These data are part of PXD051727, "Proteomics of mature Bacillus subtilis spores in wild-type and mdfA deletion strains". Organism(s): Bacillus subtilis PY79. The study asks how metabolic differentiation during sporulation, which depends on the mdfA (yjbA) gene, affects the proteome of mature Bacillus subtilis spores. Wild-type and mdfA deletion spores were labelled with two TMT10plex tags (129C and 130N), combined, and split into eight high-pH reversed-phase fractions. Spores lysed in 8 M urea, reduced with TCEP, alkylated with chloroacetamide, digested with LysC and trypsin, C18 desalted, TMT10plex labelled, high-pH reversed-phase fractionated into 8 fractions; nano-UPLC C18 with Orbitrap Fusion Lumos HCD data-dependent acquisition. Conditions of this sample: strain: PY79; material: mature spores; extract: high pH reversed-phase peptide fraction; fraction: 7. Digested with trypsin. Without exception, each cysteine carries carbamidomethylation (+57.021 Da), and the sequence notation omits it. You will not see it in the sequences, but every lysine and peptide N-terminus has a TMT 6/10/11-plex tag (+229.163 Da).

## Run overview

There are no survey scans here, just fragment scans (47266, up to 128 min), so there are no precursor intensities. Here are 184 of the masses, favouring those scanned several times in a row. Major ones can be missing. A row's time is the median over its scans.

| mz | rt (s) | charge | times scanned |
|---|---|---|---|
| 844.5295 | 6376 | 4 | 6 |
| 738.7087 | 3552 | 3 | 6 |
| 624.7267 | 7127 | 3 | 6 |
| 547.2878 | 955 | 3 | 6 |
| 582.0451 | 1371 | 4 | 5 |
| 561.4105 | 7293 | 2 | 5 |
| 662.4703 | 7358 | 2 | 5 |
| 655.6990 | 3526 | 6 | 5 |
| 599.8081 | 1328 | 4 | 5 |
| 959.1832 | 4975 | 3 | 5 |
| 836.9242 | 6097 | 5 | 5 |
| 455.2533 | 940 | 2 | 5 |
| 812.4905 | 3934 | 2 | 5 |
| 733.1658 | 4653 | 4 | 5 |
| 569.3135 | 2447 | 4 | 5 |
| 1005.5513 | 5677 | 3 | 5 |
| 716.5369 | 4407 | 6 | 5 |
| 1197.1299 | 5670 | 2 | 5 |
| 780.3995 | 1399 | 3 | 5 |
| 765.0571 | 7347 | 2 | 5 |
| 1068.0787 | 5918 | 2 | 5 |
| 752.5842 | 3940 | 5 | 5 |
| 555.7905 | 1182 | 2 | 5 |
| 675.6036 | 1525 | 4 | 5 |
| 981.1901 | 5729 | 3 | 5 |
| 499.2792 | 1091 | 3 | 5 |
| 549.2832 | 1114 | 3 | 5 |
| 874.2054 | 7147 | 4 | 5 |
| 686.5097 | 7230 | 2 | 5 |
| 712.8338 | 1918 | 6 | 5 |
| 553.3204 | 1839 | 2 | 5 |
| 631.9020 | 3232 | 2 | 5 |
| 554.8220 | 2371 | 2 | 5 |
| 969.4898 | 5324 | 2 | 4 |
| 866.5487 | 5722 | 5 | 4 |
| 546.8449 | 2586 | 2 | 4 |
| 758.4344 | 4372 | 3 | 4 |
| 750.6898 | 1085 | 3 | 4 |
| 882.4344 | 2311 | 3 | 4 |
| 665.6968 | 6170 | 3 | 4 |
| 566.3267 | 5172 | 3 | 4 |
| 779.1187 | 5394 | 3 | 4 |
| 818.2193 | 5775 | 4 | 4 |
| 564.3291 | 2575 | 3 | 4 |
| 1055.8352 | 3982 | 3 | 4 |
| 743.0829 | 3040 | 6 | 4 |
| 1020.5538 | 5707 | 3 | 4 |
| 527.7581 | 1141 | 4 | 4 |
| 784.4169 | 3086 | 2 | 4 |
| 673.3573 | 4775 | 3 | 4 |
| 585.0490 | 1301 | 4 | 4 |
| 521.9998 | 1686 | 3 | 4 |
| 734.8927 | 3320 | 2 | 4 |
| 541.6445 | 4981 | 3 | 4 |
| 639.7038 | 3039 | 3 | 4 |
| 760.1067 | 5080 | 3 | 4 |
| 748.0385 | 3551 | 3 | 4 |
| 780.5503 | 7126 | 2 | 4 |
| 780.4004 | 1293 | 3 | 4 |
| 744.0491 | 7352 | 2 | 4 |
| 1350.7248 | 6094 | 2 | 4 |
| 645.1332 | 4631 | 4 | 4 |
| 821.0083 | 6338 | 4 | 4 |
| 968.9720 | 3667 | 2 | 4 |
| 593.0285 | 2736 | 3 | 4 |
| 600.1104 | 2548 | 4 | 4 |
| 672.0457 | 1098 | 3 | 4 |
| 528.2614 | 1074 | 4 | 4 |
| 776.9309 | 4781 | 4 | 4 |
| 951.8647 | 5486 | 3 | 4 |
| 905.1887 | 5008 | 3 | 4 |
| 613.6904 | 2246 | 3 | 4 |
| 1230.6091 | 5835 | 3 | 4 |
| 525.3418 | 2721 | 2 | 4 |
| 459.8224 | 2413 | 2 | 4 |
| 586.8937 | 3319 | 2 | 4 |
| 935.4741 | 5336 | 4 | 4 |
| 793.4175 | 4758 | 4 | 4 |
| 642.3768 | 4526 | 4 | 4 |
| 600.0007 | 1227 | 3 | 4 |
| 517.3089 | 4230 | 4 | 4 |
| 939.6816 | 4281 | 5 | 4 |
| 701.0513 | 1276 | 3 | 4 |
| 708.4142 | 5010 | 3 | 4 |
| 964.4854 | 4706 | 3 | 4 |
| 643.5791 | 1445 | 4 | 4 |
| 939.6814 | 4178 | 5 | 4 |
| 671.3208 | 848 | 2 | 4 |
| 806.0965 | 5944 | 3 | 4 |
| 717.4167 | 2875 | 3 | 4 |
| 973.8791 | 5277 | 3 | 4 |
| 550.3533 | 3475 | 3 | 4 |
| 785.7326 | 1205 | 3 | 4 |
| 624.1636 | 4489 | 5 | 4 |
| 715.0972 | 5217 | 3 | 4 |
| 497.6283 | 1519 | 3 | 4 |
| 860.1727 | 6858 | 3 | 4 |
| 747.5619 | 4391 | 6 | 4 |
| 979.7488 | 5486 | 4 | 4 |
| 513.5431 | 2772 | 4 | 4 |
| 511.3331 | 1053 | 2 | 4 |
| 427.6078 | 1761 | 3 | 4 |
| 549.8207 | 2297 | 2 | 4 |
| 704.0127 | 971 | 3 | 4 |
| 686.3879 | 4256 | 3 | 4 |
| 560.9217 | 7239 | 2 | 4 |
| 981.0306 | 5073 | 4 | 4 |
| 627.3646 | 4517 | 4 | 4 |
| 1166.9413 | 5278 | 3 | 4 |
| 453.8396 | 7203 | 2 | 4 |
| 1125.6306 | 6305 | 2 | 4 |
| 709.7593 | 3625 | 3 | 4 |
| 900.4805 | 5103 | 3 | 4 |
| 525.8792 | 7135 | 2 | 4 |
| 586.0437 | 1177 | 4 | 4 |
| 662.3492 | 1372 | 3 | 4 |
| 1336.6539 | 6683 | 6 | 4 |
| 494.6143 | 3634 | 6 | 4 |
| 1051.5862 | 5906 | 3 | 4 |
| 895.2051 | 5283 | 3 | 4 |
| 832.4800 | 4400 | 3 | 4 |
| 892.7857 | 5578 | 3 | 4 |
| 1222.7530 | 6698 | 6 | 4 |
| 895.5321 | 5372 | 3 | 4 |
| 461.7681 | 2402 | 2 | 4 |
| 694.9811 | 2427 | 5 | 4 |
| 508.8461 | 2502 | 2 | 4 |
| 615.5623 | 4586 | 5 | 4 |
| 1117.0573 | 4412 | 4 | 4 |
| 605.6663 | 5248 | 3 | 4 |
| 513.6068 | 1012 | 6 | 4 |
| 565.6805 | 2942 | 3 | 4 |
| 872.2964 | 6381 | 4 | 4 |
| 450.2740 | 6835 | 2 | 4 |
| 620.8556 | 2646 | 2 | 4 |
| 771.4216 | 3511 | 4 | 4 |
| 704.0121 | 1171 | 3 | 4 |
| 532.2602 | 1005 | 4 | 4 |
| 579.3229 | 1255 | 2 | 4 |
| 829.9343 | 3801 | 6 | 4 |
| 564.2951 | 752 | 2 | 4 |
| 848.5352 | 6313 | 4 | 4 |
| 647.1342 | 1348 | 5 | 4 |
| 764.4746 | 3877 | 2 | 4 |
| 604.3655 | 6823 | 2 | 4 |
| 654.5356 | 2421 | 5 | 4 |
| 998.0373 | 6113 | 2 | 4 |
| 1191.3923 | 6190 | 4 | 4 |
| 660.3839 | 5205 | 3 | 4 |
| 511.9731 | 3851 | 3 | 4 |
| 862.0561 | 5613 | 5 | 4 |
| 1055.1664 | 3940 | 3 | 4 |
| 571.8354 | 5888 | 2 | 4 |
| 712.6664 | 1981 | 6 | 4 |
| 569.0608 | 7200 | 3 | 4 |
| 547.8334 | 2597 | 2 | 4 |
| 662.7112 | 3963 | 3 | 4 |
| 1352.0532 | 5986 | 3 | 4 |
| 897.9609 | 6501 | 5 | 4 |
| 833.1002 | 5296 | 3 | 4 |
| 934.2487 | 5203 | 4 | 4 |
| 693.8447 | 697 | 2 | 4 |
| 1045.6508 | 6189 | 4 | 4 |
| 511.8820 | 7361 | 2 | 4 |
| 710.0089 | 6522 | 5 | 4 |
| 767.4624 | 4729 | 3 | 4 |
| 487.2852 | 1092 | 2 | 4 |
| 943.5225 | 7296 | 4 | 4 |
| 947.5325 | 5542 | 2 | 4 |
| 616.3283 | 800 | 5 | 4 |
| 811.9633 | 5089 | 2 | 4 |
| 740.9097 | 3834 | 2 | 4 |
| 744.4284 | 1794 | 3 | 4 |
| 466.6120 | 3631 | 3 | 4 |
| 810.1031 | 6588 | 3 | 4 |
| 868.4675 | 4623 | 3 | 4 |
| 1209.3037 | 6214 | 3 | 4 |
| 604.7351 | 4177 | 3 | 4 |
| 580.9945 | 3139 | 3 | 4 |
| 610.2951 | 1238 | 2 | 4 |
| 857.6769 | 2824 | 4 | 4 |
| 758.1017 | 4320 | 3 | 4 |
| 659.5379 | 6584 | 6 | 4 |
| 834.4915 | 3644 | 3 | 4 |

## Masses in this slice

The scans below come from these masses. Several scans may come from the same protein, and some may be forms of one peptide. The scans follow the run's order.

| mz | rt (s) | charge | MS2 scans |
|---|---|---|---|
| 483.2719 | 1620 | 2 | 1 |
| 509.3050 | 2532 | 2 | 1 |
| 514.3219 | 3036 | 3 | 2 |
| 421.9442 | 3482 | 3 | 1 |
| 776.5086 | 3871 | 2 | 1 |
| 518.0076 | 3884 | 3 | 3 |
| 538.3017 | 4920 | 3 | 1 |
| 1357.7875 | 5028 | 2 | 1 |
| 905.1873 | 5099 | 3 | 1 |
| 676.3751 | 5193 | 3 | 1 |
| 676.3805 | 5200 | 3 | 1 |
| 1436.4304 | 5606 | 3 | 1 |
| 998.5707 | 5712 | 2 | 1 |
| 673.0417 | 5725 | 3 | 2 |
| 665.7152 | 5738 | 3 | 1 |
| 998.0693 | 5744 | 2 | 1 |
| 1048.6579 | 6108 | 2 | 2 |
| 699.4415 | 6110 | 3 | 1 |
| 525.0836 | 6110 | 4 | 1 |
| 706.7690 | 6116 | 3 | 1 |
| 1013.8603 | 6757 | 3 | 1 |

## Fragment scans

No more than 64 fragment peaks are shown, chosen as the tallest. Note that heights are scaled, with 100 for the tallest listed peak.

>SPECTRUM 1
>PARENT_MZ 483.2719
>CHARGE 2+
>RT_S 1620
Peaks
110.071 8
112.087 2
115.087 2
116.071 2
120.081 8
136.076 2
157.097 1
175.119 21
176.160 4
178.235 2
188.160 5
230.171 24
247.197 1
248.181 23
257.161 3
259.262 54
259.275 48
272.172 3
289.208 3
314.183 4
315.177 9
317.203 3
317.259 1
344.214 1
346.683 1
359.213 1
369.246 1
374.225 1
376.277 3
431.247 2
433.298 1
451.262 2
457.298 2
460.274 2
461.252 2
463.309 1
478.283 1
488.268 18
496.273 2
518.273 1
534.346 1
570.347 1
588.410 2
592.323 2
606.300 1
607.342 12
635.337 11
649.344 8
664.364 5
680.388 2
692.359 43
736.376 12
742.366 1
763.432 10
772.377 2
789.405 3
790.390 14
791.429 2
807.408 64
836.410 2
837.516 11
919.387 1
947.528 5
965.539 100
Peak identities: 175.119 is y(1) +R, 478.283 is y(4) +FGV, 592.323 is y(6) +GG, 649.344 is y(7) +G, 317.203 is b(1) +S, 374.225 is b(2) +G, 431.247 is b(3) +G, 488.268 is b(4) +G, 635.337 is b(5) +F, 692.359 is b(6) +G, 791.429 is b(7) +V, 257.161 is y(2)-NH3, 314.183 is y(3)-NH3, 461.252 is y(4)-NH3, 518.273 is y(5)-NH3, 289.208 is a(1), 460.274 is a(4), 607.342 is a(5), 664.364 is a(6), 763.432 is a(7), 965.539 is prec, 112.087 is imm. R-NH3, 120.081 is imm. F, 230.171 is cleaved tag
Best hit: SGGGFGVR
Confidence: high
Alternatives: none in contention
Protein: Pyruvate carboxylase (pyc, Q9KWU4)

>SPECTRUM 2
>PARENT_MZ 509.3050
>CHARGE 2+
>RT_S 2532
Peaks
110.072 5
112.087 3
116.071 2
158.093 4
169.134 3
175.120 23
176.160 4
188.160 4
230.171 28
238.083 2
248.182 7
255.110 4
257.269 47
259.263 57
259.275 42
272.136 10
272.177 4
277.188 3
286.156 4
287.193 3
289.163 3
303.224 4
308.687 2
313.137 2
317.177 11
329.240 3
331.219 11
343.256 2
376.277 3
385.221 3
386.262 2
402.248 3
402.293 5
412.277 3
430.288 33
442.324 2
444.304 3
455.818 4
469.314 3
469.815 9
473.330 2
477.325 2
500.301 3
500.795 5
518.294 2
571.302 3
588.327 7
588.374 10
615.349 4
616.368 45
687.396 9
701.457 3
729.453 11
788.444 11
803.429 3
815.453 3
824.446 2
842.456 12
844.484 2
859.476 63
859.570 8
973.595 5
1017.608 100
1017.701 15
Peak identities: 175.120 is y(1) +R, 444.304 is y(3) +LR, 331.219 is b(1) +T, 687.396 is b(5), 158.093 is y(1)-NH3, 303.224 is a(1), 500.301 is prec-H2O++, 500.795 is prec-NH3++, 112.087 is imm. R-NH3, 230.171 is cleaved tag
Best hit: TGADLRR
Confidence: very low
Alternatives: TADAVRR (very low)
The fragments do not clearly separate these candidates.

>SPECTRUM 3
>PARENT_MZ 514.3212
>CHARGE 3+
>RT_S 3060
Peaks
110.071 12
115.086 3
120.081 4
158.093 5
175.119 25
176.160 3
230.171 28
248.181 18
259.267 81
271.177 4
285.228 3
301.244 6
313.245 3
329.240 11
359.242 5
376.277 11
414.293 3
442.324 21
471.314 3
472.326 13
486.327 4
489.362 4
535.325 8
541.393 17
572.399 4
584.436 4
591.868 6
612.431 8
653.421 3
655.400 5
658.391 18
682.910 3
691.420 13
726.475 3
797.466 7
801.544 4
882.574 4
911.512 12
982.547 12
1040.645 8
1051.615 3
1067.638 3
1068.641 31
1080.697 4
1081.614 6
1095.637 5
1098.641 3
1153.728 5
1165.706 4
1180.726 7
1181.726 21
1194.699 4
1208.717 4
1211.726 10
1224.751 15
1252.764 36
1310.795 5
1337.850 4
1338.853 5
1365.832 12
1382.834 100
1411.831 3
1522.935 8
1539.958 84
Peak identities: 175.119 is y(1) +R, 359.242 is y(3) +AI, 472.326 is y(4) +I, 658.391 is y(6) +GE, 1098.641 is y(10), 1211.726 is y(11) +L, 329.240 is b(1) +V, 442.324 is b(2) +L, 541.393 is b(3) +V, 612.431 is b(4) +A, 726.475 is b(5) +N, 882.574 is b(6) +R, 1068.641 is b(8) +GE, 1181.726 is b(9) +I, 1252.764 is b(10) +A, 158.093 is y(1)-NH3, 271.177 is y(2)-NH3, 797.466 is y(7)-NH3, 911.512 is y(8)-NH3, 982.547 is y(9)-NH3, 1081.614 is y(10)-NH3, 1194.699 is y(11)-NH3, 1051.615 is b(8)-NH3, 301.244 is a(1), 584.436 is a(4), 1040.645 is a(8), 1153.728 is a(9), 1539.958 is prec, 230.171 is cleaved tag
Best hit: VLVANRGEIAIR picked at isotope +1
Confidence: high
Alternatives: none in contention
Protein: Pyruvate carboxylase (pyc, Q9KWU4)

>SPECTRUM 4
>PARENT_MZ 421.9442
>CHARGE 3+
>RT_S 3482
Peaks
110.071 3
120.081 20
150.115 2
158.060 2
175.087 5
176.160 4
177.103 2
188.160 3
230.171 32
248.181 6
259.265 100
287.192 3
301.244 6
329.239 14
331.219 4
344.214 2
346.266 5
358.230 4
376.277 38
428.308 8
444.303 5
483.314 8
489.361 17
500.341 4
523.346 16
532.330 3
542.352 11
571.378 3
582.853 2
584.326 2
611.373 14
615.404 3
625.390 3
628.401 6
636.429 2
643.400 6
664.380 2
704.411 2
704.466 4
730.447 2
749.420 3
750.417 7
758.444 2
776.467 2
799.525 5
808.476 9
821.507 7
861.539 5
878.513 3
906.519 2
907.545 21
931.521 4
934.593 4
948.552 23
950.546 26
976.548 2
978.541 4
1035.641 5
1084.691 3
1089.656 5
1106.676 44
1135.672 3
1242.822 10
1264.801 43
Peak identities: no ion series assigned
Best hit: none found

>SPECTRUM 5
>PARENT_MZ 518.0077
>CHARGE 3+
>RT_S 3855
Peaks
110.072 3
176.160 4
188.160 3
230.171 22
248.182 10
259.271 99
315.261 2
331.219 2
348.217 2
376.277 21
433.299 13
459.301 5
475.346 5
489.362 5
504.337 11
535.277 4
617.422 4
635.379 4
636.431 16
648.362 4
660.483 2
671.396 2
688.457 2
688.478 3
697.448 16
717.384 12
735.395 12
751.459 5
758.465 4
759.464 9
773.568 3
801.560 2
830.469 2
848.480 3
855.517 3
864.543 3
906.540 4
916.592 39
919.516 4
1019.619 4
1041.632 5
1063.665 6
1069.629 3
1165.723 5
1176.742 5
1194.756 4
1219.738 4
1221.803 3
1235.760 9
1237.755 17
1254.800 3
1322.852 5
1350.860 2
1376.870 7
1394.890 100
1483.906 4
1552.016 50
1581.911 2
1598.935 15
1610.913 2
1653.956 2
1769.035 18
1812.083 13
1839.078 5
Peak identities: 376.277 is y(1) +K, 489.362 is y(2) +L, 636.431 is y(3) +F, 751.459 is y(4) +D, 864.543 is y(5) +L, 1221.803 is y(6) +K, 331.219 is b(1) +T, 688.478 is b(2) +K, 801.560 is b(3) +L, 916.592 is b(4) +D, 1063.665 is b(5) +F, 1176.742 is b(6) +L, 660.483 is a(2), 773.568 is a(3), 1552.016 is prec, 230.171 is cleaved tag
Best hit: TKLDFLK
Confidence: high
Alternatives: none in contention
Protein: 3-methyl-2-oxobutanoate hydroxymethyltransferase (panB, P52996)

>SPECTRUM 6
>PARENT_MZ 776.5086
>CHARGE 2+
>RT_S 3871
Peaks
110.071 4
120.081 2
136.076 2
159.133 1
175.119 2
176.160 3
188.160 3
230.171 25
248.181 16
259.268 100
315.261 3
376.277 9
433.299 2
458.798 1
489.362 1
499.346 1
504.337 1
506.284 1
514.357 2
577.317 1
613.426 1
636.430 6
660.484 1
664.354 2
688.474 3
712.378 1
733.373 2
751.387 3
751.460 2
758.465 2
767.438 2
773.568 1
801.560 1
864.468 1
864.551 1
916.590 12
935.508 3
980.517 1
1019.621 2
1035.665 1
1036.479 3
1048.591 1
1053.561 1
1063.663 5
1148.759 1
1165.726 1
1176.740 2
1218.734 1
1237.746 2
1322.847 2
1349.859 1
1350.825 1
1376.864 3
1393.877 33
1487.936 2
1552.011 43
Same neutral mass as scan 5, in a different charge state and at about the same time. Recurring here: that scan's b(4), b(5), b(6), y(1), y(2), y(3), y(4) and y(5).
Peak identities: 376.277 is y(1) +K, 489.362 is y(2) +L, 636.430 is y(3) +F, 751.460 is y(4) +D, 864.551 is y(5) +L, 688.474 is b(2) +TK, 801.560 is b(3) +L, 916.590 is b(4) +D, 458.798 is b(4)++, 1063.663 is b(5) +F, 1176.740 is b(6) +L, 660.484 is a(2), 773.568 is a(3), 1035.665 is a(5), 1552.011 is prec, 120.081 is imm. F, 230.171 is cleaved tag
Best hit: TKLDFLK
Confidence: fairly high
Alternatives: none in contention
Protein: 3-methyl-2-oxobutanoate hydroxymethyltransferase (panB, P52996)

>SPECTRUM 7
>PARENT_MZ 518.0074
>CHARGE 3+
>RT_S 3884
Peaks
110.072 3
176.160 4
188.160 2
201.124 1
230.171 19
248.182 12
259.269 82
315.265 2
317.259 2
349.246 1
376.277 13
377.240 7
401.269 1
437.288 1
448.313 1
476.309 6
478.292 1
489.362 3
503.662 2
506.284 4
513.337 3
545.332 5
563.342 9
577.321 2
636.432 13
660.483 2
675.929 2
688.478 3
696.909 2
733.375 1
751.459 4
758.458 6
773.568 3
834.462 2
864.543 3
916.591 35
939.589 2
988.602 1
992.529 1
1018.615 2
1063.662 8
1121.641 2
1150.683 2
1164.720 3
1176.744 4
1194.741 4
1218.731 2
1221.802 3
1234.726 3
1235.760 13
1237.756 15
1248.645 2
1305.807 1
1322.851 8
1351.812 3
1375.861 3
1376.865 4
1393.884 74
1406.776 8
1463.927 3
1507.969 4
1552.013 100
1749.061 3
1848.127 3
Same precursor as scan 5 and at about the same time. Shared peaks include scan 5's b(5), b(6), y(1), y(2), y(3), y(4), y(5) and y(6).
Peak identities: 376.277 is y(1) +K, 489.362 is y(2) +L, 636.432 is y(3) +F, 751.459 is y(4) +D, 864.543 is y(5) +L, 1221.802 is y(6) +K, 688.478 is b(2) +TK, 916.591 is b(4) +LD, 1063.662 is b(5) +F, 1176.744 is b(6) +L, 660.483 is a(2), 773.568 is a(3), 1552.013 is prec, 230.171 is cleaved tag
Best hit: TKLDFLK
Confidence: high
Alternatives: none in contention
Protein: 3-methyl-2-oxobutanoate hydroxymethyltransferase (panB, P52996)

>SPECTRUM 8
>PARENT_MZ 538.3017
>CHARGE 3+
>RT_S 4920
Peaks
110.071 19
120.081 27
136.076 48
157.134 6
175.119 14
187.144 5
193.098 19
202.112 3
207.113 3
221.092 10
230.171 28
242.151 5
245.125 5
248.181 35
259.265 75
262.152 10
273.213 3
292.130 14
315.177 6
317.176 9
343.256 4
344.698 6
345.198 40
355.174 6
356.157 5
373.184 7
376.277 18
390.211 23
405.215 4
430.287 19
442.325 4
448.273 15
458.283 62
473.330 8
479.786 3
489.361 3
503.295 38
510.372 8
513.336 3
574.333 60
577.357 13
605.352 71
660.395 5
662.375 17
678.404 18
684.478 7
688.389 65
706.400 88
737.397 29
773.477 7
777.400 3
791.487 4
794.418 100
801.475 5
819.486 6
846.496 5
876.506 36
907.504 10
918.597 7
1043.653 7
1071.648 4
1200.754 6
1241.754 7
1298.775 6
Peak identities: 175.119 is y(1) +R, 262.152 is y(2) +S, 390.211 is y(3) +Q, 503.295 is y(4) +I, 574.333 is y(5) +A, 737.397 is y(6) +Y, 794.418 is y(7) +G, 907.504 is y(8) +I, 345.198 is b(1) +D, 458.283 is b(2) +I, 605.352 is b(3) +F, 706.400 is b(4) +T, 819.486 is b(5) +I, 876.506 is b(6) +G, 245.125 is y(2)-NH3, 373.184 is y(3)-NH3, 688.389 is b(4)-H2O, 801.475 is b(5)-H2O, 430.287 is a(2), 577.357 is a(3), 678.404 is a(4), 791.487 is a(5), 193.098 is GY-CO internal, 221.092 is GY internal, 242.151 is IQ internal, 292.130 is GYA internal, 405.215 is IGYA internal, 120.081 is imm. F, 136.076 is imm. Y, 230.171 is cleaved tag
Best hit: DIFTIGYAIQSR
Confidence: high
Alternatives: none in contention
Protein: Pyruvate carboxylase (pyc, Q9KWU4)

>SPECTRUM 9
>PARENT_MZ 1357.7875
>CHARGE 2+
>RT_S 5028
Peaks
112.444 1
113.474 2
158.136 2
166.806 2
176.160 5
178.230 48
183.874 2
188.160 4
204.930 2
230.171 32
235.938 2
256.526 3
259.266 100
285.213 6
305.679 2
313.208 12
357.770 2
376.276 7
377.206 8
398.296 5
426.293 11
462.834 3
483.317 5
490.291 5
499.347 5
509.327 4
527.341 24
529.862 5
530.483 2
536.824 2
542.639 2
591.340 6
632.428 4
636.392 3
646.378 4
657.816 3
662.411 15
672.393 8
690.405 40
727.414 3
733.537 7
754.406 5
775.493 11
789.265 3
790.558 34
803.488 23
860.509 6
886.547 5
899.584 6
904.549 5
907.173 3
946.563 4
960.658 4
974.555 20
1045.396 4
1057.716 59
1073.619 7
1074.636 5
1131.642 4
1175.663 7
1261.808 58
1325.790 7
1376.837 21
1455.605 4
Peak identities: 376.276 is y(1) +K, 733.537 is y(2) +K, 790.558 is y(3) +G, 960.658 is y(5) +GI, 1057.716 is y(6) +P, 1261.808 is y(8) +GF, 1376.837 is y(9) +N[Deamidated], 377.206 is b(1) +M[Oxidation], 490.291 is b(2) +L, 591.340 is b(3) +T, 754.406 is b(4) +Y, 426.293 is b(2)-CH4SO, 527.341 is b(3)-CH4SO, 690.405 is b(4)-CH4SO, 803.488 is b(5)-CH4SO, 860.509 is b(6)-CH4SO, 974.555 is b(7)-CH4SO, 1073.619 is b(8)-CH4SO, 230.171 is cleaved tag
Best hit: M[Oxidation]LTYIGNVTVN[Deamidated]GFPGIGKK picked at isotope +1
Confidence: fairly high
Alternatives: none in contention
Protein: Pyruvate carboxylase (pyc, Q9KWU4)

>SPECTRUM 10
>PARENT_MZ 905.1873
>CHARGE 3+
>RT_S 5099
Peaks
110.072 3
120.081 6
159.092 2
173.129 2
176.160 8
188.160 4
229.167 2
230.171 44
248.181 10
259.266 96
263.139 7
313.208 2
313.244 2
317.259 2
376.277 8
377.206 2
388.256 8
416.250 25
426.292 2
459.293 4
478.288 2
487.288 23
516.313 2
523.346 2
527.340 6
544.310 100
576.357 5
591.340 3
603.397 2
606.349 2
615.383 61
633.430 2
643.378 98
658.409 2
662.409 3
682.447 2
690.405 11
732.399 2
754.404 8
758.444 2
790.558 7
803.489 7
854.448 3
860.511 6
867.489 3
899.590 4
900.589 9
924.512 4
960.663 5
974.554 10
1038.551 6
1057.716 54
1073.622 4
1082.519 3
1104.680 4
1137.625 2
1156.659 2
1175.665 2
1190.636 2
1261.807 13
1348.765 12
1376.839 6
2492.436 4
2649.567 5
Peak identities: 376.277 is y(1) +K, 790.558 is y(3) +GK, 960.663 is y(5) +GI, 1057.716 is y(6) +P, 1261.807 is y(8) +GF, 1376.839 is y(9) +N[Deamidated], 377.206 is b(1) +M[Oxidation], 591.340 is b(3) +LT, 754.404 is b(4) +Y, 867.489 is b(5) +I, 924.512 is b(6) +G, 1038.551 is b(7) +N, 1137.625 is b(8) +V, 426.292 is b(2)-CH4SO, 527.340 is b(3)-CH4SO, 690.405 is b(4)-CH4SO, 803.489 is b(5)-CH4SO, 860.511 is b(6)-CH4SO, 974.554 is b(7)-CH4SO, 1073.622 is b(8)-CH4SO, 120.081 is imm. F, 230.171 is cleaved tag
Best hit: M[Oxidation]LTYIGNVTVN[Deamidated]GFPGIGKK
Confidence: fairly high
Alternatives: none in contention
Protein: Pyruvate carboxylase (pyc, Q9KWU4)

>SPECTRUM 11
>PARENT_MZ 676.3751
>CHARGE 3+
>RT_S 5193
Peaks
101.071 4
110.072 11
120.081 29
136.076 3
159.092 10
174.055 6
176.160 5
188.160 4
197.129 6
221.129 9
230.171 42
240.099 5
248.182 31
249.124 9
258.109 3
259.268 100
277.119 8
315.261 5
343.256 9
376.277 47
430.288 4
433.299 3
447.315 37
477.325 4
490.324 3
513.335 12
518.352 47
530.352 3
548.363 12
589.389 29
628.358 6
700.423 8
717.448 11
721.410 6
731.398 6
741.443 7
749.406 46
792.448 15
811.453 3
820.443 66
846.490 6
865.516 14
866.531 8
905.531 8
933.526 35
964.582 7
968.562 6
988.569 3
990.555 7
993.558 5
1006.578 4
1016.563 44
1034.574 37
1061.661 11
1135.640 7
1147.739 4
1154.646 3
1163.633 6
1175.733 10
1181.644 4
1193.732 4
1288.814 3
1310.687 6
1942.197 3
Peak identities: 376.277 is y(1) +K, 447.315 is y(2) +A, 518.352 is y(3) +A, 589.389 is y(4) +A, 717.448 is y(5) +Q, 846.490 is y(6) +E, 993.558 is y(7) +F, 343.256 is b(1) +L, 430.288 is b(2) +S, 749.406 is b(4) +TW[Dioxidation], 820.443 is b(5) +A, 933.526 is b(6) +L, 1034.574 is b(7) +T, 1181.644 is b(8) +F, 1310.687 is b(9) +E, 700.423 is y(5)-NH3, 731.398 is b(4)-H2O, 1016.563 is b(7)-H2O, 1163.633 is b(8)-H2O, 315.261 is a(1), 721.410 is a(4), 792.448 is a(5), 905.531 is a(6), 1006.578 is a(7), 221.129 is TF-CO internal, 240.099 is EQ-H2O internal, 249.124 is TF internal, 258.109 is EQ internal, 277.119 is FE internal, 101.071 is imm. Q, 120.081 is imm. F, 159.092 is imm. W, 230.171 is cleaved tag
Best hit: LSTW[Dioxidation]ALTFEQAAAK
Confidence: fairly high
Alternatives: none in contention
Protein: Pyruvate carboxylase (pyc, Q9KWU4)

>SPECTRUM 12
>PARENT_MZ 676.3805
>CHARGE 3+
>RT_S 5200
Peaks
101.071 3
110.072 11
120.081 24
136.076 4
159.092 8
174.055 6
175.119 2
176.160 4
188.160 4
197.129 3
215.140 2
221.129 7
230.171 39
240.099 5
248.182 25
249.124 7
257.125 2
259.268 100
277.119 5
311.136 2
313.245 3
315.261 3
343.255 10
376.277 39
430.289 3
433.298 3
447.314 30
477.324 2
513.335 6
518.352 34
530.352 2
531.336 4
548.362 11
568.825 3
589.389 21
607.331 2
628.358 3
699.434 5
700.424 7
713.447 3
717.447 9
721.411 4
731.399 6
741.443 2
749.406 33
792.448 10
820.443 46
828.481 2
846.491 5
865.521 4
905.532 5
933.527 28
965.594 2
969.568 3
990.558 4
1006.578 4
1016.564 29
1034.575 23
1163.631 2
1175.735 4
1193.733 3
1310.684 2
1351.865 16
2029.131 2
Same precursor as scan 11 and at about the same time. Recurring here: that scan's b(7), b(9), y(1), y(2), y(3), y(4), y(5) and y(6).
Peak identities: 376.277 is y(1) +K, 447.314 is y(2) +A, 518.352 is y(3) +A, 589.389 is y(4) +A, 717.447 is y(5) +Q, 846.491 is y(6) +E, 343.255 is b(1) +L, 430.289 is b(2) +S, 531.336 is b(3) +T, 749.406 is b(4) +W[Dioxidation], 820.443 is b(5) +A, 933.527 is b(6) +L, 1034.575 is b(7) +T, 1310.684 is b(9) +FE, 700.424 is y(5)-NH3, 828.481 is y(6)-H2O, 731.399 is b(4)-H2O, 1016.564 is b(7)-H2O, 1163.631 is b(8)-H2O, 315.261 is a(1), 721.411 is a(4), 792.448 is a(5), 905.532 is a(6), 1006.578 is a(7), 197.129 is LT-H2O internal, 215.140 is LT internal, 221.129 is TF-CO internal, 249.124 is TF internal, 277.119 is FE internal, 101.071 is imm. Q, 120.081 is imm. F, 159.092 is imm. W, 230.171 is cleaved tag
Best hit: LSTW[Dioxidation]ALTFEQAAAK
Confidence: fairly high
Alternatives: none in contention
Protein: Pyruvate carboxylase (pyc, Q9KWU4)

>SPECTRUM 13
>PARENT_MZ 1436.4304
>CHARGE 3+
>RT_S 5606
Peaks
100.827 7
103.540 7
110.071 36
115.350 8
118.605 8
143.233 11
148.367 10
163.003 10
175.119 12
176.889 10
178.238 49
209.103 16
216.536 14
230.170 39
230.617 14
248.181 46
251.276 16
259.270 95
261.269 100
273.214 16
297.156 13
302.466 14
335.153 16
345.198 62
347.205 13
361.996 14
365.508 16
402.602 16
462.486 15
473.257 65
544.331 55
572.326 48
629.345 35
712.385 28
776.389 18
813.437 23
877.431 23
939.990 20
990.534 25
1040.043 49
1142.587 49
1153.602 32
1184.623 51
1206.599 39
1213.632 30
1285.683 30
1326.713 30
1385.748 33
Peak identities: 175.119 is y(1) +R, 1326.713 is y(13), 473.257 is b(2) +EN, 629.345 is b(4) +GV, 877.431 is b(6) +TM[Oxidation], 712.385 is b(5)-H2O, 813.437 is b(6)-CH4SO, 230.170 is cleaved tag
Best hit: ENGVTM[Oxidation]YM[Oxidation]LLLAGYTALLSKYTGQEDIIVGTPAAGR
Confidence: low
Alternatives: none in contention
Protein: SubA (subA, Q2XP40), if the peptide is right

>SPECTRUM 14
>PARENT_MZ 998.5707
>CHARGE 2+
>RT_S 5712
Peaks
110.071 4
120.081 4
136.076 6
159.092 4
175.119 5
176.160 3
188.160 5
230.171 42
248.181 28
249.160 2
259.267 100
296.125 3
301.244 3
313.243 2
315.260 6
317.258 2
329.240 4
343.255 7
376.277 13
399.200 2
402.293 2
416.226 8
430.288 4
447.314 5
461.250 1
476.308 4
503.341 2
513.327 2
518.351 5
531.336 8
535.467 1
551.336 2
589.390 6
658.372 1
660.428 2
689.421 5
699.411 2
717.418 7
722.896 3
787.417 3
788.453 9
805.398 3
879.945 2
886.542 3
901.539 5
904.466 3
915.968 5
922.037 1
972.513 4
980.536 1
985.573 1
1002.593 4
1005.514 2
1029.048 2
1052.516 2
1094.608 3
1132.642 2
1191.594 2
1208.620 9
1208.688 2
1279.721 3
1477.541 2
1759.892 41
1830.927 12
Peak identities: 376.277 is y(1) +K, 447.314 is y(2) +A, 518.351 is y(3) +A, 589.390 is y(4) +A, 1094.608 is y(8), 343.255 is b(1) +L, 430.288 is b(2) +S, 531.336 is b(3) +T, 717.418 is b(4) +W, 788.453 is b(5) +A, 901.539 is b(6) +L, 1002.593 is b(7) +T, 513.327 is b(3)-H2O, 699.411 is b(4)-H2O, 315.260 is a(1), 402.293 is a(2), 503.341 is a(3), 689.421 is a(4), 120.081 is imm. F, 159.092 is imm. W, 230.171 is cleaved tag
Best hit: LSTWALTFEQAAAK picked at isotope +1
Confidence: high
Alternatives: none in contention
Protein: Pyruvate carboxylase (pyc, Q9KWU4)

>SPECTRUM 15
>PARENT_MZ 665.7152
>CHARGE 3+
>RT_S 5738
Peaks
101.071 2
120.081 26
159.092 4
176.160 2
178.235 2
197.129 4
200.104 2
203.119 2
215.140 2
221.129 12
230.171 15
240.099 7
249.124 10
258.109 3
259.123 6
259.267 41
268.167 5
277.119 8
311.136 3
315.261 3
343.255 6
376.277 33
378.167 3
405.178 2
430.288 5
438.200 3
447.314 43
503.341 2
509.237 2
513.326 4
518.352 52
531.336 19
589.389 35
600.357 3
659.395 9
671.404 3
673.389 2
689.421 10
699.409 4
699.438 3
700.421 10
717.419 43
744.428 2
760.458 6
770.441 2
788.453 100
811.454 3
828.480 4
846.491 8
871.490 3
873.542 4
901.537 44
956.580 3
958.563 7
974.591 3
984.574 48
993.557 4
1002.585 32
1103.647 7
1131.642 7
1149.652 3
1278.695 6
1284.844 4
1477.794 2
Compared with scan 11, this peptide measures about 31.98 Da lighter. Shared peaks include scan 11's b(1), b(2), y(1), y(2), y(3), y(4), y(6) and y(7). Moved by the same mass: that scan's b(4) to 717.419, b(5) to 788.453, b(6) to 901.537, b(7) to 1002.585, b(8) to 1149.652.
Peak identities: 376.277 is y(1) +K, 447.314 is y(2) +A, 518.352 is y(3) +A, 589.389 is y(4) +A, 846.491 is y(6) +EQ, 993.557 is y(7) +F, 343.255 is b(1) +L, 430.288 is b(2) +S, 531.336 is b(3) +T, 717.419 is b(4) +W, 788.453 is b(5) +A, 901.537 is b(6) +L, 1002.585 is b(7) +T, 1149.652 is b(8) +F, 1278.695 is b(9) +E, 1477.794 is b(11) +QA, 700.421 is y(5)-NH3, 828.480 is y(6)-H2O, 513.326 is b(3)-H2O, 699.409 is b(4)-H2O, 770.441 is b(5)-H2O, 984.574 is b(7)-H2O, 1131.642 is b(8)-H2O, 315.261 is a(1), 503.341 is a(3), 689.421 is a(4), 760.458 is a(5), 873.542 is a(6), 974.591 is a(7), 197.129 is LT-H2O internal, 200.104 is QA internal, 215.140 is LT internal, 221.129 is TF-CO internal, 240.099 is EQ-H2O internal, 249.124 is TF internal, 258.109 is EQ internal, 277.119 is FE internal, 378.167 is TFE internal, 405.178 is FEQ internal, 101.071 is imm. Q, 120.081 is imm. F, 159.092 is imm. W, 230.171 is cleaved tag
Best hit: LSTWALTFEQAAAK
Confidence: high
Alternatives: none in contention
Protein: Pyruvate carboxylase (pyc, Q9KWU4)

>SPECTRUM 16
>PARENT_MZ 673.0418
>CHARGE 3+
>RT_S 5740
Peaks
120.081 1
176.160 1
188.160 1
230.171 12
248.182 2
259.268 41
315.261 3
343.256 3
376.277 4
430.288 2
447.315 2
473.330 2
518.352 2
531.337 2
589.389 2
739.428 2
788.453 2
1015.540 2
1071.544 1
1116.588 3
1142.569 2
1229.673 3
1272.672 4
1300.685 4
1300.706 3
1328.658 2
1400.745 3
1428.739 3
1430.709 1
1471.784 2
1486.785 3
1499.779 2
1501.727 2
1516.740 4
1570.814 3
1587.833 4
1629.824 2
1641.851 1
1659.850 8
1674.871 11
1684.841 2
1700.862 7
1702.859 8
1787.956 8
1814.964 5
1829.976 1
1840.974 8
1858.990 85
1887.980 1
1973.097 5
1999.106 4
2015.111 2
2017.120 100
Compared with scan 15, this peptide measures about 21.98 Da heavier. The peaks in common include that scan's b(1), b(2), b(3), b(5), y(1), y(2), y(3) and y(4). Shifted by that mass: that scan's b(9) to 1300.685, b(11) to 1499.779, y(7) to 1015.540.
Peak identities: 376.277 is y(1) +K, 447.315 is y(2) +A, 518.352 is y(3) +A, 589.389 is y(4) +A, 1015.540 is y(7) +FE[Cation:Na]Q, 1116.588 is y(8) +T, 1229.673 is y(9) +L, 1300.706 is y(10) +A, 1486.785 is y(11) +W, 1587.833 is y(12) +T, 1674.871 is y(13) +S, 343.256 is b(1) +L, 430.288 is b(2) +S, 531.337 is b(3) +T, 788.453 is b(5) +WA, 1300.685 is b(9), 1428.739 is b(10) +Q, 1499.779 is b(11) +A, 1570.814 is b(12) +A, 1641.851 is b(13) +A, 315.261 is a(1), 1400.745 is a(10), 1471.784 is a(11), 2017.120 is prec, 120.081 is imm. F, 230.171 is cleaved tag
Best hit: LSTWALTFEQAAAK plus a sodium ion in place of a proton (+21.982 Da), site not determined
Confidence: fairly high
Alternatives: none in contention
Protein: Pyruvate carboxylase (pyc, Q9KWU4)

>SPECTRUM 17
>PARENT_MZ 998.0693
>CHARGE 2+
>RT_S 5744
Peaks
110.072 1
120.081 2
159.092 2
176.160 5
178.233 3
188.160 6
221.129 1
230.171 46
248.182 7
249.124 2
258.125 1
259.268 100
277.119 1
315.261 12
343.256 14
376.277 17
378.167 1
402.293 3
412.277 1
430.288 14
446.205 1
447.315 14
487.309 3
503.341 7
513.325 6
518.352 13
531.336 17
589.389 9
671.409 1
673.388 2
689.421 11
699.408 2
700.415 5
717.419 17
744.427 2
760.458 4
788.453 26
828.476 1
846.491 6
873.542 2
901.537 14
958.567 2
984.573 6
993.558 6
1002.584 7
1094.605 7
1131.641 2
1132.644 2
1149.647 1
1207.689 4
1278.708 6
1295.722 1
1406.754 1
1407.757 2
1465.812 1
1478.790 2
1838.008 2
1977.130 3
Same neutral mass as scan 15, in a different charge state and at about the same time. The peaks in common include scan 15's b(8), b(9), y(1), y(2), y(3), y(4), y(6) and y(7).
Peak identities: 376.277 is y(1) +K, 447.315 is y(2) +A, 518.352 is y(3) +A, 589.389 is y(4) +A, 846.491 is y(6) +EQ, 993.558 is y(7) +F, 1094.605 is y(8) +T, 1207.689 is y(9) +L, 343.256 is b(1) +L, 430.288 is b(2) +S, 531.336 is b(3) +T, 717.419 is b(4) +W, 788.453 is b(5) +A, 901.537 is b(6) +L, 1002.584 is b(7) +T, 1149.647 is b(8) +F, 1278.708 is b(9) +E, 1406.754 is b(10) +Q, 700.415 is y(5)-NH3, 828.476 is y(6)-H2O, 412.277 is b(2)-H2O, 513.325 is b(3)-H2O, 699.408 is b(4)-H2O, 984.573 is b(7)-H2O, 1131.641 is b(8)-H2O, 315.261 is a(1), 402.293 is a(2), 503.341 is a(3), 689.421 is a(4), 760.458 is a(5), 873.542 is a(6), 221.129 is TF-CO internal, 249.124 is TF internal, 258.125 is WA internal, 277.119 is FE internal, 378.167 is TFE internal, 446.205 is STWA internal, 120.081 is imm. F, 159.092 is imm. W, 230.171 is cleaved tag, 1132.644 is b(8)-H2O isotope, 1407.757 is b(10) isotope
Best hit: LSTWALTFEQAAAK
Confidence: high
Alternatives: none in contention
Protein: Pyruvate carboxylase (pyc, Q9KWU4)

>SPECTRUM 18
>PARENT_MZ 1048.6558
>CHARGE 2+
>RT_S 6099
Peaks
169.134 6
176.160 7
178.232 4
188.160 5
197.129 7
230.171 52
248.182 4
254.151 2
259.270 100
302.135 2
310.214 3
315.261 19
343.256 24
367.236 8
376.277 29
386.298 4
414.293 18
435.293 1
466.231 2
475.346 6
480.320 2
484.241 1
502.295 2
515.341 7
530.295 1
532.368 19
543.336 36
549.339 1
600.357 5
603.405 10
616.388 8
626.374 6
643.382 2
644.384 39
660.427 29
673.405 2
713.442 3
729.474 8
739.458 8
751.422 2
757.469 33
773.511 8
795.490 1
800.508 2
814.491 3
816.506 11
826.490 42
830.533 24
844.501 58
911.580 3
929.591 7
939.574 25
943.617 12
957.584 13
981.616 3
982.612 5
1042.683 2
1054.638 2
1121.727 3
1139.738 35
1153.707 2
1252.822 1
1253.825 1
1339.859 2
Peak identities: 376.277 is y(1) +K, 475.346 is y(2) +V, 532.368 is y(3) +G, 603.405 is y(4) +A, 660.427 is y(5) +G, 773.511 is y(6) +I, 830.533 is y(7) +G, 943.617 is y(8) +I, 1042.683 is y(9) +V, 1139.738 is y(10) +P, 1252.822 is y(11) +I, 1339.859 is y(12) +S, 343.256 is b(1) +I, 414.293 is b(2) +A, 543.336 is b(3) +E, 644.384 is b(4) +T, 757.469 is b(5) +L, 844.501 is b(6) +S, 957.584 is b(7) +I, 1054.638 is b(8) +P, 1153.707 is b(9) +V, 626.374 is b(4)-H2O, 739.458 is b(5)-H2O, 826.490 is b(6)-H2O, 939.574 is b(7)-H2O, 315.261 is a(1), 386.298 is a(2), 515.341 is a(3), 616.388 is a(4), 729.474 is a(5), 816.506 is a(6), 929.591 is a(7), 169.134 is PV-CO internal, 197.129 is PV internal, 302.135 is AET internal, 310.214 is IPV internal, 367.236 is PVIG internal, 480.320 is PVIGI internal, 230.171 is cleaved tag, 1253.825 is y(11) isotope
Best hit: IAETLSIPVIGIGAGVK
Confidence: high
Alternatives: none in contention
Protein: 3-methyl-2-oxobutanoate hydroxymethyltransferase (panB, P52996)

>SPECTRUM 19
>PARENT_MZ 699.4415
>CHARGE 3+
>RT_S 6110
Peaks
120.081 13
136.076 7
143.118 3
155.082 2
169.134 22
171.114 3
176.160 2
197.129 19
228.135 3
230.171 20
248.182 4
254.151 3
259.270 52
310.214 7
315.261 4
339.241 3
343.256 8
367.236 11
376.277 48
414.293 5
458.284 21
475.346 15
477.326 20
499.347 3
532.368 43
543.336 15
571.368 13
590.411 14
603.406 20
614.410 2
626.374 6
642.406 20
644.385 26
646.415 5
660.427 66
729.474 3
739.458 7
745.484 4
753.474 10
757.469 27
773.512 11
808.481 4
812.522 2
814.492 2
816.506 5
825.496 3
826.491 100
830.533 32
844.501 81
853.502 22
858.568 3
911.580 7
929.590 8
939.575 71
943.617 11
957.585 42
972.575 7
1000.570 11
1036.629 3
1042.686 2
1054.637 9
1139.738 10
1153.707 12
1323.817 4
The same neutral mass as scan 18, at another charge and at about the same time. Shared peaks include scan 18's y(3), y(4), y(5), y(6), y(7), y(8), y(9) and y(10).
Peak identities: 376.277 is y(1) +K, 475.346 is y(2) +V, 532.368 is y(3) +G, 603.406 is y(4) +A, 660.427 is y(5) +G, 773.512 is y(6) +I, 830.533 is y(7) +G, 943.617 is y(8) +I, 1042.686 is y(9) +V, 1139.738 is y(10) +P, 343.256 is b(1) +I, 414.293 is b(2) +A, 543.336 is b(3) +E, 644.385 is b(4) +T, 757.469 is b(5) +L, 844.501 is b(6) +S, 957.585 is b(7) +I, 1054.637 is b(8) +P, 1153.707 is b(9) +V, 1323.817 is b(11) +IG, 626.374 is b(4)-H2O, 739.458 is b(5)-H2O, 826.491 is b(6)-H2O, 939.575 is b(7)-H2O, 1036.629 is b(8)-H2O, 315.261 is a(1), 729.474 is a(5), 816.506 is a(6), 929.590 is a(7), 143.118 is IG-CO internal, 169.134 is PV-CO internal, 171.114 is IG internal, 197.129 is PV internal, 228.135 is GIG internal, 310.214 is IPV internal, 367.236 is PVIG internal, 230.171 is cleaved tag
Best hit: IAETLSIPVIGIGAGVK
Confidence: high
Alternatives: none in contention
Protein: 3-methyl-2-oxobutanoate hydroxymethyltransferase (panB, P52996)
Probable co-eluting peptide: LDIAGPGFINFYM[Oxidation]NNQYLTK, charge 4, m/z 699.12; its peaks: 458.284 is b(2), 477.326 is y(2), 571.368 is b(3), 590.411 is y(3), 642.406 is b(4), 753.474 is y(4), 853.502 is b(7), 1000.570 is b(8)

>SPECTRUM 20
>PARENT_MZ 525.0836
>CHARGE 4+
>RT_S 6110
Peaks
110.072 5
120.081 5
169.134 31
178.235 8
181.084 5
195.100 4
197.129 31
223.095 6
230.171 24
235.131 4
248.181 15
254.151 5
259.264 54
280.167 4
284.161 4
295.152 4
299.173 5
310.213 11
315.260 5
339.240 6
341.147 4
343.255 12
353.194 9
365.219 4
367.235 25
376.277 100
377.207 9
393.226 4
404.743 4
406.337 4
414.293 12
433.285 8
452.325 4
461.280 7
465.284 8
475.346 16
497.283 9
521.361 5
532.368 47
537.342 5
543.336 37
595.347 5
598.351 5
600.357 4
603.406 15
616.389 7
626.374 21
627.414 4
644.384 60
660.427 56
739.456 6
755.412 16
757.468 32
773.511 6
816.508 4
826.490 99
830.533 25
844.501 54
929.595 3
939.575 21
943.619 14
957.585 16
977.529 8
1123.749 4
Peak identities: 376.277 is y(1) +K, 475.346 is y(2) +V, 532.368 is y(3) +G, 603.406 is y(4) +A, 660.427 is y(5) +G, 773.511 is y(6) +I, 830.533 is y(7) +G, 943.619 is y(8) +I, 343.255 is b(1) +I, 414.293 is b(2) +A, 543.336 is b(3) +E, 644.384 is b(4) +T, 757.468 is b(5) +L, 844.501 is b(6) +S, 957.585 is b(7) +I, 626.374 is b(4)-H2O, 739.456 is b(5)-H2O, 826.490 is b(6)-H2O, 939.575 is b(7)-H2O, 315.260 is a(1), 616.389 is a(4), 816.508 is a(6), 929.595 is a(7), 169.134 is PV-CO internal, 197.129 is PV internal, 299.173 is GIGA internal, 310.213 is IPV internal, 367.235 is PVIG internal, 537.342 is PVIGIG internal, 230.171 is cleaved tag
Best hit: IAETLSIPVIGIGAGVK picked at isotope +1
Confidence: high
Alternatives: none in contention
Protein: 3-methyl-2-oxobutanoate hydroxymethyltransferase (panB, P52996)

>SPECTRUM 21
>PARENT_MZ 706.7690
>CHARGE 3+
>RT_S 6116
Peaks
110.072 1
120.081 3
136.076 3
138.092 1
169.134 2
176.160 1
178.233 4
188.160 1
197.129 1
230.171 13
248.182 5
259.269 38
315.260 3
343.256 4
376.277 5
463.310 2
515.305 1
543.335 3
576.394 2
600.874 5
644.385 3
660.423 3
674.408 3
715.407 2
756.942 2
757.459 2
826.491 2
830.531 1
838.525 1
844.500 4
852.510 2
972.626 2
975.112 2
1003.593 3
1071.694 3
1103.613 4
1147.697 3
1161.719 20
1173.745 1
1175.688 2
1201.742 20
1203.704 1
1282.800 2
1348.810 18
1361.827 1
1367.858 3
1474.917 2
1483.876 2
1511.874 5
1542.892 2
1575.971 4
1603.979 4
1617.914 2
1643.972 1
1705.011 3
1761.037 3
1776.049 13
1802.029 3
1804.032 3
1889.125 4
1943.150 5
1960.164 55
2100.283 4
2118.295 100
Peak identities: no ion series assigned
Best hit: unknown

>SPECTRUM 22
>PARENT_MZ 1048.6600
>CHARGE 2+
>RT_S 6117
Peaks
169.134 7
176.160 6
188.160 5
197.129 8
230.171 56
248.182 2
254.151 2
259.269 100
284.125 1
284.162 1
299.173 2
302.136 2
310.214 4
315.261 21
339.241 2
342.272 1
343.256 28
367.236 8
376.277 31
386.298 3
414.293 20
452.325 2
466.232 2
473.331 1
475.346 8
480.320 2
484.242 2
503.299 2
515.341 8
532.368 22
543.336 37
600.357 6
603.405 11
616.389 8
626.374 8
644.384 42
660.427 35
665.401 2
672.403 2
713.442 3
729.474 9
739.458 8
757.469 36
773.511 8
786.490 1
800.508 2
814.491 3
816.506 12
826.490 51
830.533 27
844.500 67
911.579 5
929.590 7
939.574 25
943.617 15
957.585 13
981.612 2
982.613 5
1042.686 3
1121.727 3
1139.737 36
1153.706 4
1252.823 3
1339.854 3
Same neutral mass as scan 19, in a different charge state and at about the same time. Recurring here: scan 19's y(3), y(4), y(5), y(6), y(7), y(8), y(9) and y(10).
Peak identities: 376.277 is y(1) +K, 475.346 is y(2) +V, 532.368 is y(3) +G, 603.405 is y(4) +A, 660.427 is y(5) +G, 773.511 is y(6) +I, 830.533 is y(7) +G, 943.617 is y(8) +I, 1042.686 is y(9) +V, 1139.737 is y(10) +P, 1252.823 is y(11) +I, 1339.854 is y(12) +S, 343.256 is b(1) +I, 414.293 is b(2) +A, 543.336 is b(3) +E, 644.384 is b(4) +T, 757.469 is b(5) +L, 844.500 is b(6) +S, 957.585 is b(7) +I, 1153.706 is b(9) +PV, 626.374 is b(4)-H2O, 739.458 is b(5)-H2O, 826.490 is b(6)-H2O, 939.574 is b(7)-H2O, 315.261 is a(1), 386.298 is a(2), 515.341 is a(3), 616.389 is a(4), 729.474 is a(5), 816.506 is a(6), 929.590 is a(7), 169.134 is PV-CO internal, 197.129 is PV internal, 284.125 is AET-H2O internal, 299.173 is GIGA internal, 302.136 is AET internal, 310.214 is IPV internal, 367.236 is PVIG internal, 480.320 is PVIGI internal, 230.171 is cleaved tag
Best hit: IAETLSIPVIGIGAGVK
Confidence: high
Alternatives: none in contention
Protein: 3-methyl-2-oxobutanoate hydroxymethyltransferase (panB, P52996)

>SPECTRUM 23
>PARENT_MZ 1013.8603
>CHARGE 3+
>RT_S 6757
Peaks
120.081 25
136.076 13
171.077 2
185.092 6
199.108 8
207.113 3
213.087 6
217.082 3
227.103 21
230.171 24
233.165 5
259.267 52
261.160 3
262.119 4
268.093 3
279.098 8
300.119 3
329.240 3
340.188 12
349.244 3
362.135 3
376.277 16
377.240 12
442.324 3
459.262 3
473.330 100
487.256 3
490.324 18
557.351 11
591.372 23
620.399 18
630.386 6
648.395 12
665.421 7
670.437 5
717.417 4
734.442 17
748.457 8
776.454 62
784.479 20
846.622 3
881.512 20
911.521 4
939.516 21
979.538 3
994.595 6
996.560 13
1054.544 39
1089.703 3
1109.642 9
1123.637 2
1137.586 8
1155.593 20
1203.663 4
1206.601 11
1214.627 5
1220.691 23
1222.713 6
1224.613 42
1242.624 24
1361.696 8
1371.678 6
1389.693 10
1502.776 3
Peak identities: 376.277 is y(1) +K, 473.330 is y(2) +P, 620.399 is y(3) +F, 734.442 is y(4) +N, 881.512 is y(5) +F, 994.595 is y(6) +L, 1123.637 is y(7) +E, 1220.691 is y(8) +P, 377.240 is b(1) +F, 490.324 is b(2) +L, 591.372 is b(3) +T, 648.395 is b(4) +G, 776.454 is b(5) +Q, 939.516 is b(6) +Y, 1054.544 is b(7) +D, 1155.593 is b(8) +T, 1242.624 is b(9) +S, 1389.693 is b(10) +F, 1502.776 is b(11) +I, 717.417 is y(4)-NH3, 1203.663 is y(8)-NH3, 630.386 is b(4)-H2O, 1137.586 is b(8)-H2O, 1224.613 is b(9)-H2O, 1371.678 is b(10)-H2O, 349.244 is a(1), 748.457 is a(5), 911.521 is a(6), 1214.627 is a(9), 1361.696 is a(10), 199.108 is TP internal, 217.082 is DT internal, 227.103 is PE internal, 233.165 is FI-CO internal, 261.160 is FI internal, 262.119 is FN internal, 279.098 is YD internal, 340.188 is PEL internal, 487.256 is PELF internal, 120.081 is imm. F, 136.076 is imm. Y, 230.171 is cleaved tag
Best hit: FLTGQYDTSFIDTTPELFNFPK
Confidence: high
Alternatives: none in contention
Protein: Pyruvate carboxylase (pyc, Q9KWU4)

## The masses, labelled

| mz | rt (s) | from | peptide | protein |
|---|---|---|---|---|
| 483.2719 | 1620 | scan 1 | SGGGFGVR | pyc |
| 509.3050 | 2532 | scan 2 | TGADLRR (only a guess) | - |
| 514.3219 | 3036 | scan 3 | VLVANRGEIAIR picked at isotope +1 | pyc |
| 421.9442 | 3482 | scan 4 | no label | - |
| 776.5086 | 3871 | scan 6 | TKLDFLK | panB |
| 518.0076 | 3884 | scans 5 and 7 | TKLDFLK | panB |
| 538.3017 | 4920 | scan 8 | DIFTIGYAIQSR | pyc |
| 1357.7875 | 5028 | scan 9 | M[Oxidation]LTYIGNVTVN[Deamidated]GFPGIGKK picked at isotope +1 | pyc |
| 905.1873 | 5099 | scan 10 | M[Oxidation]LTYIGNVTVN[Deamidated]GFPGIGKK | pyc |
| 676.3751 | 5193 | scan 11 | LSTW[Dioxidation]ALTFEQAAAK | pyc |
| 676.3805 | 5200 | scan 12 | LSTW[Dioxidation]ALTFEQAAAK | pyc |
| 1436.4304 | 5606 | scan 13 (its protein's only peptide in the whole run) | ENGVTM[Oxidation]YM[Oxidation]LLLAGYTALLSKYTGQEDIIVGTPAAGR (uncertain) | subA, if the peptide is right (rests on one peptide) |
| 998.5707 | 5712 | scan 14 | LSTWALTFEQAAAK picked at isotope +1 | pyc |
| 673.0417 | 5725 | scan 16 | LSTWALTFEQAAAK and a sodium ion in place of a proton (+21.982 Da), position not fixed by the fragments | pyc |
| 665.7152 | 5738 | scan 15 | LSTWALTFEQAAAK | pyc |
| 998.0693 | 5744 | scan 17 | LSTWALTFEQAAAK | pyc |
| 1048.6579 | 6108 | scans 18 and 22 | IAETLSIPVIGIGAGVK | panB |
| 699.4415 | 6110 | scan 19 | IAETLSIPVIGIGAGVK | panB |
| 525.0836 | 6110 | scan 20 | IAETLSIPVIGIGAGVK picked at isotope +1 | panB |
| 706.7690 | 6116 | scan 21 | no label | - |
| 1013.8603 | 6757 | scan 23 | FLTGQYDTSFIDTTPELFNFPK | pyc |

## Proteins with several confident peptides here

- Scans 1, 3, 8, 9, 10, 11, 12, 14, 15, 16, 17 and 23: 6 peptides of Pyruvate carboxylase (pyc, Q9KWU4). These scans cover residues 9-20, 337-348, 370-377, 400-413, 442-463 and 471-489 of its 1148 residues.
- Scans 5, 6, 7, 18, 19, 20 and 22: 2 peptides of 3-methyl-2-oxobutanoate hydroxymethyltransferase (panB, P52996). These scans cover residues 3-9 and 191-207 of its 277 residues.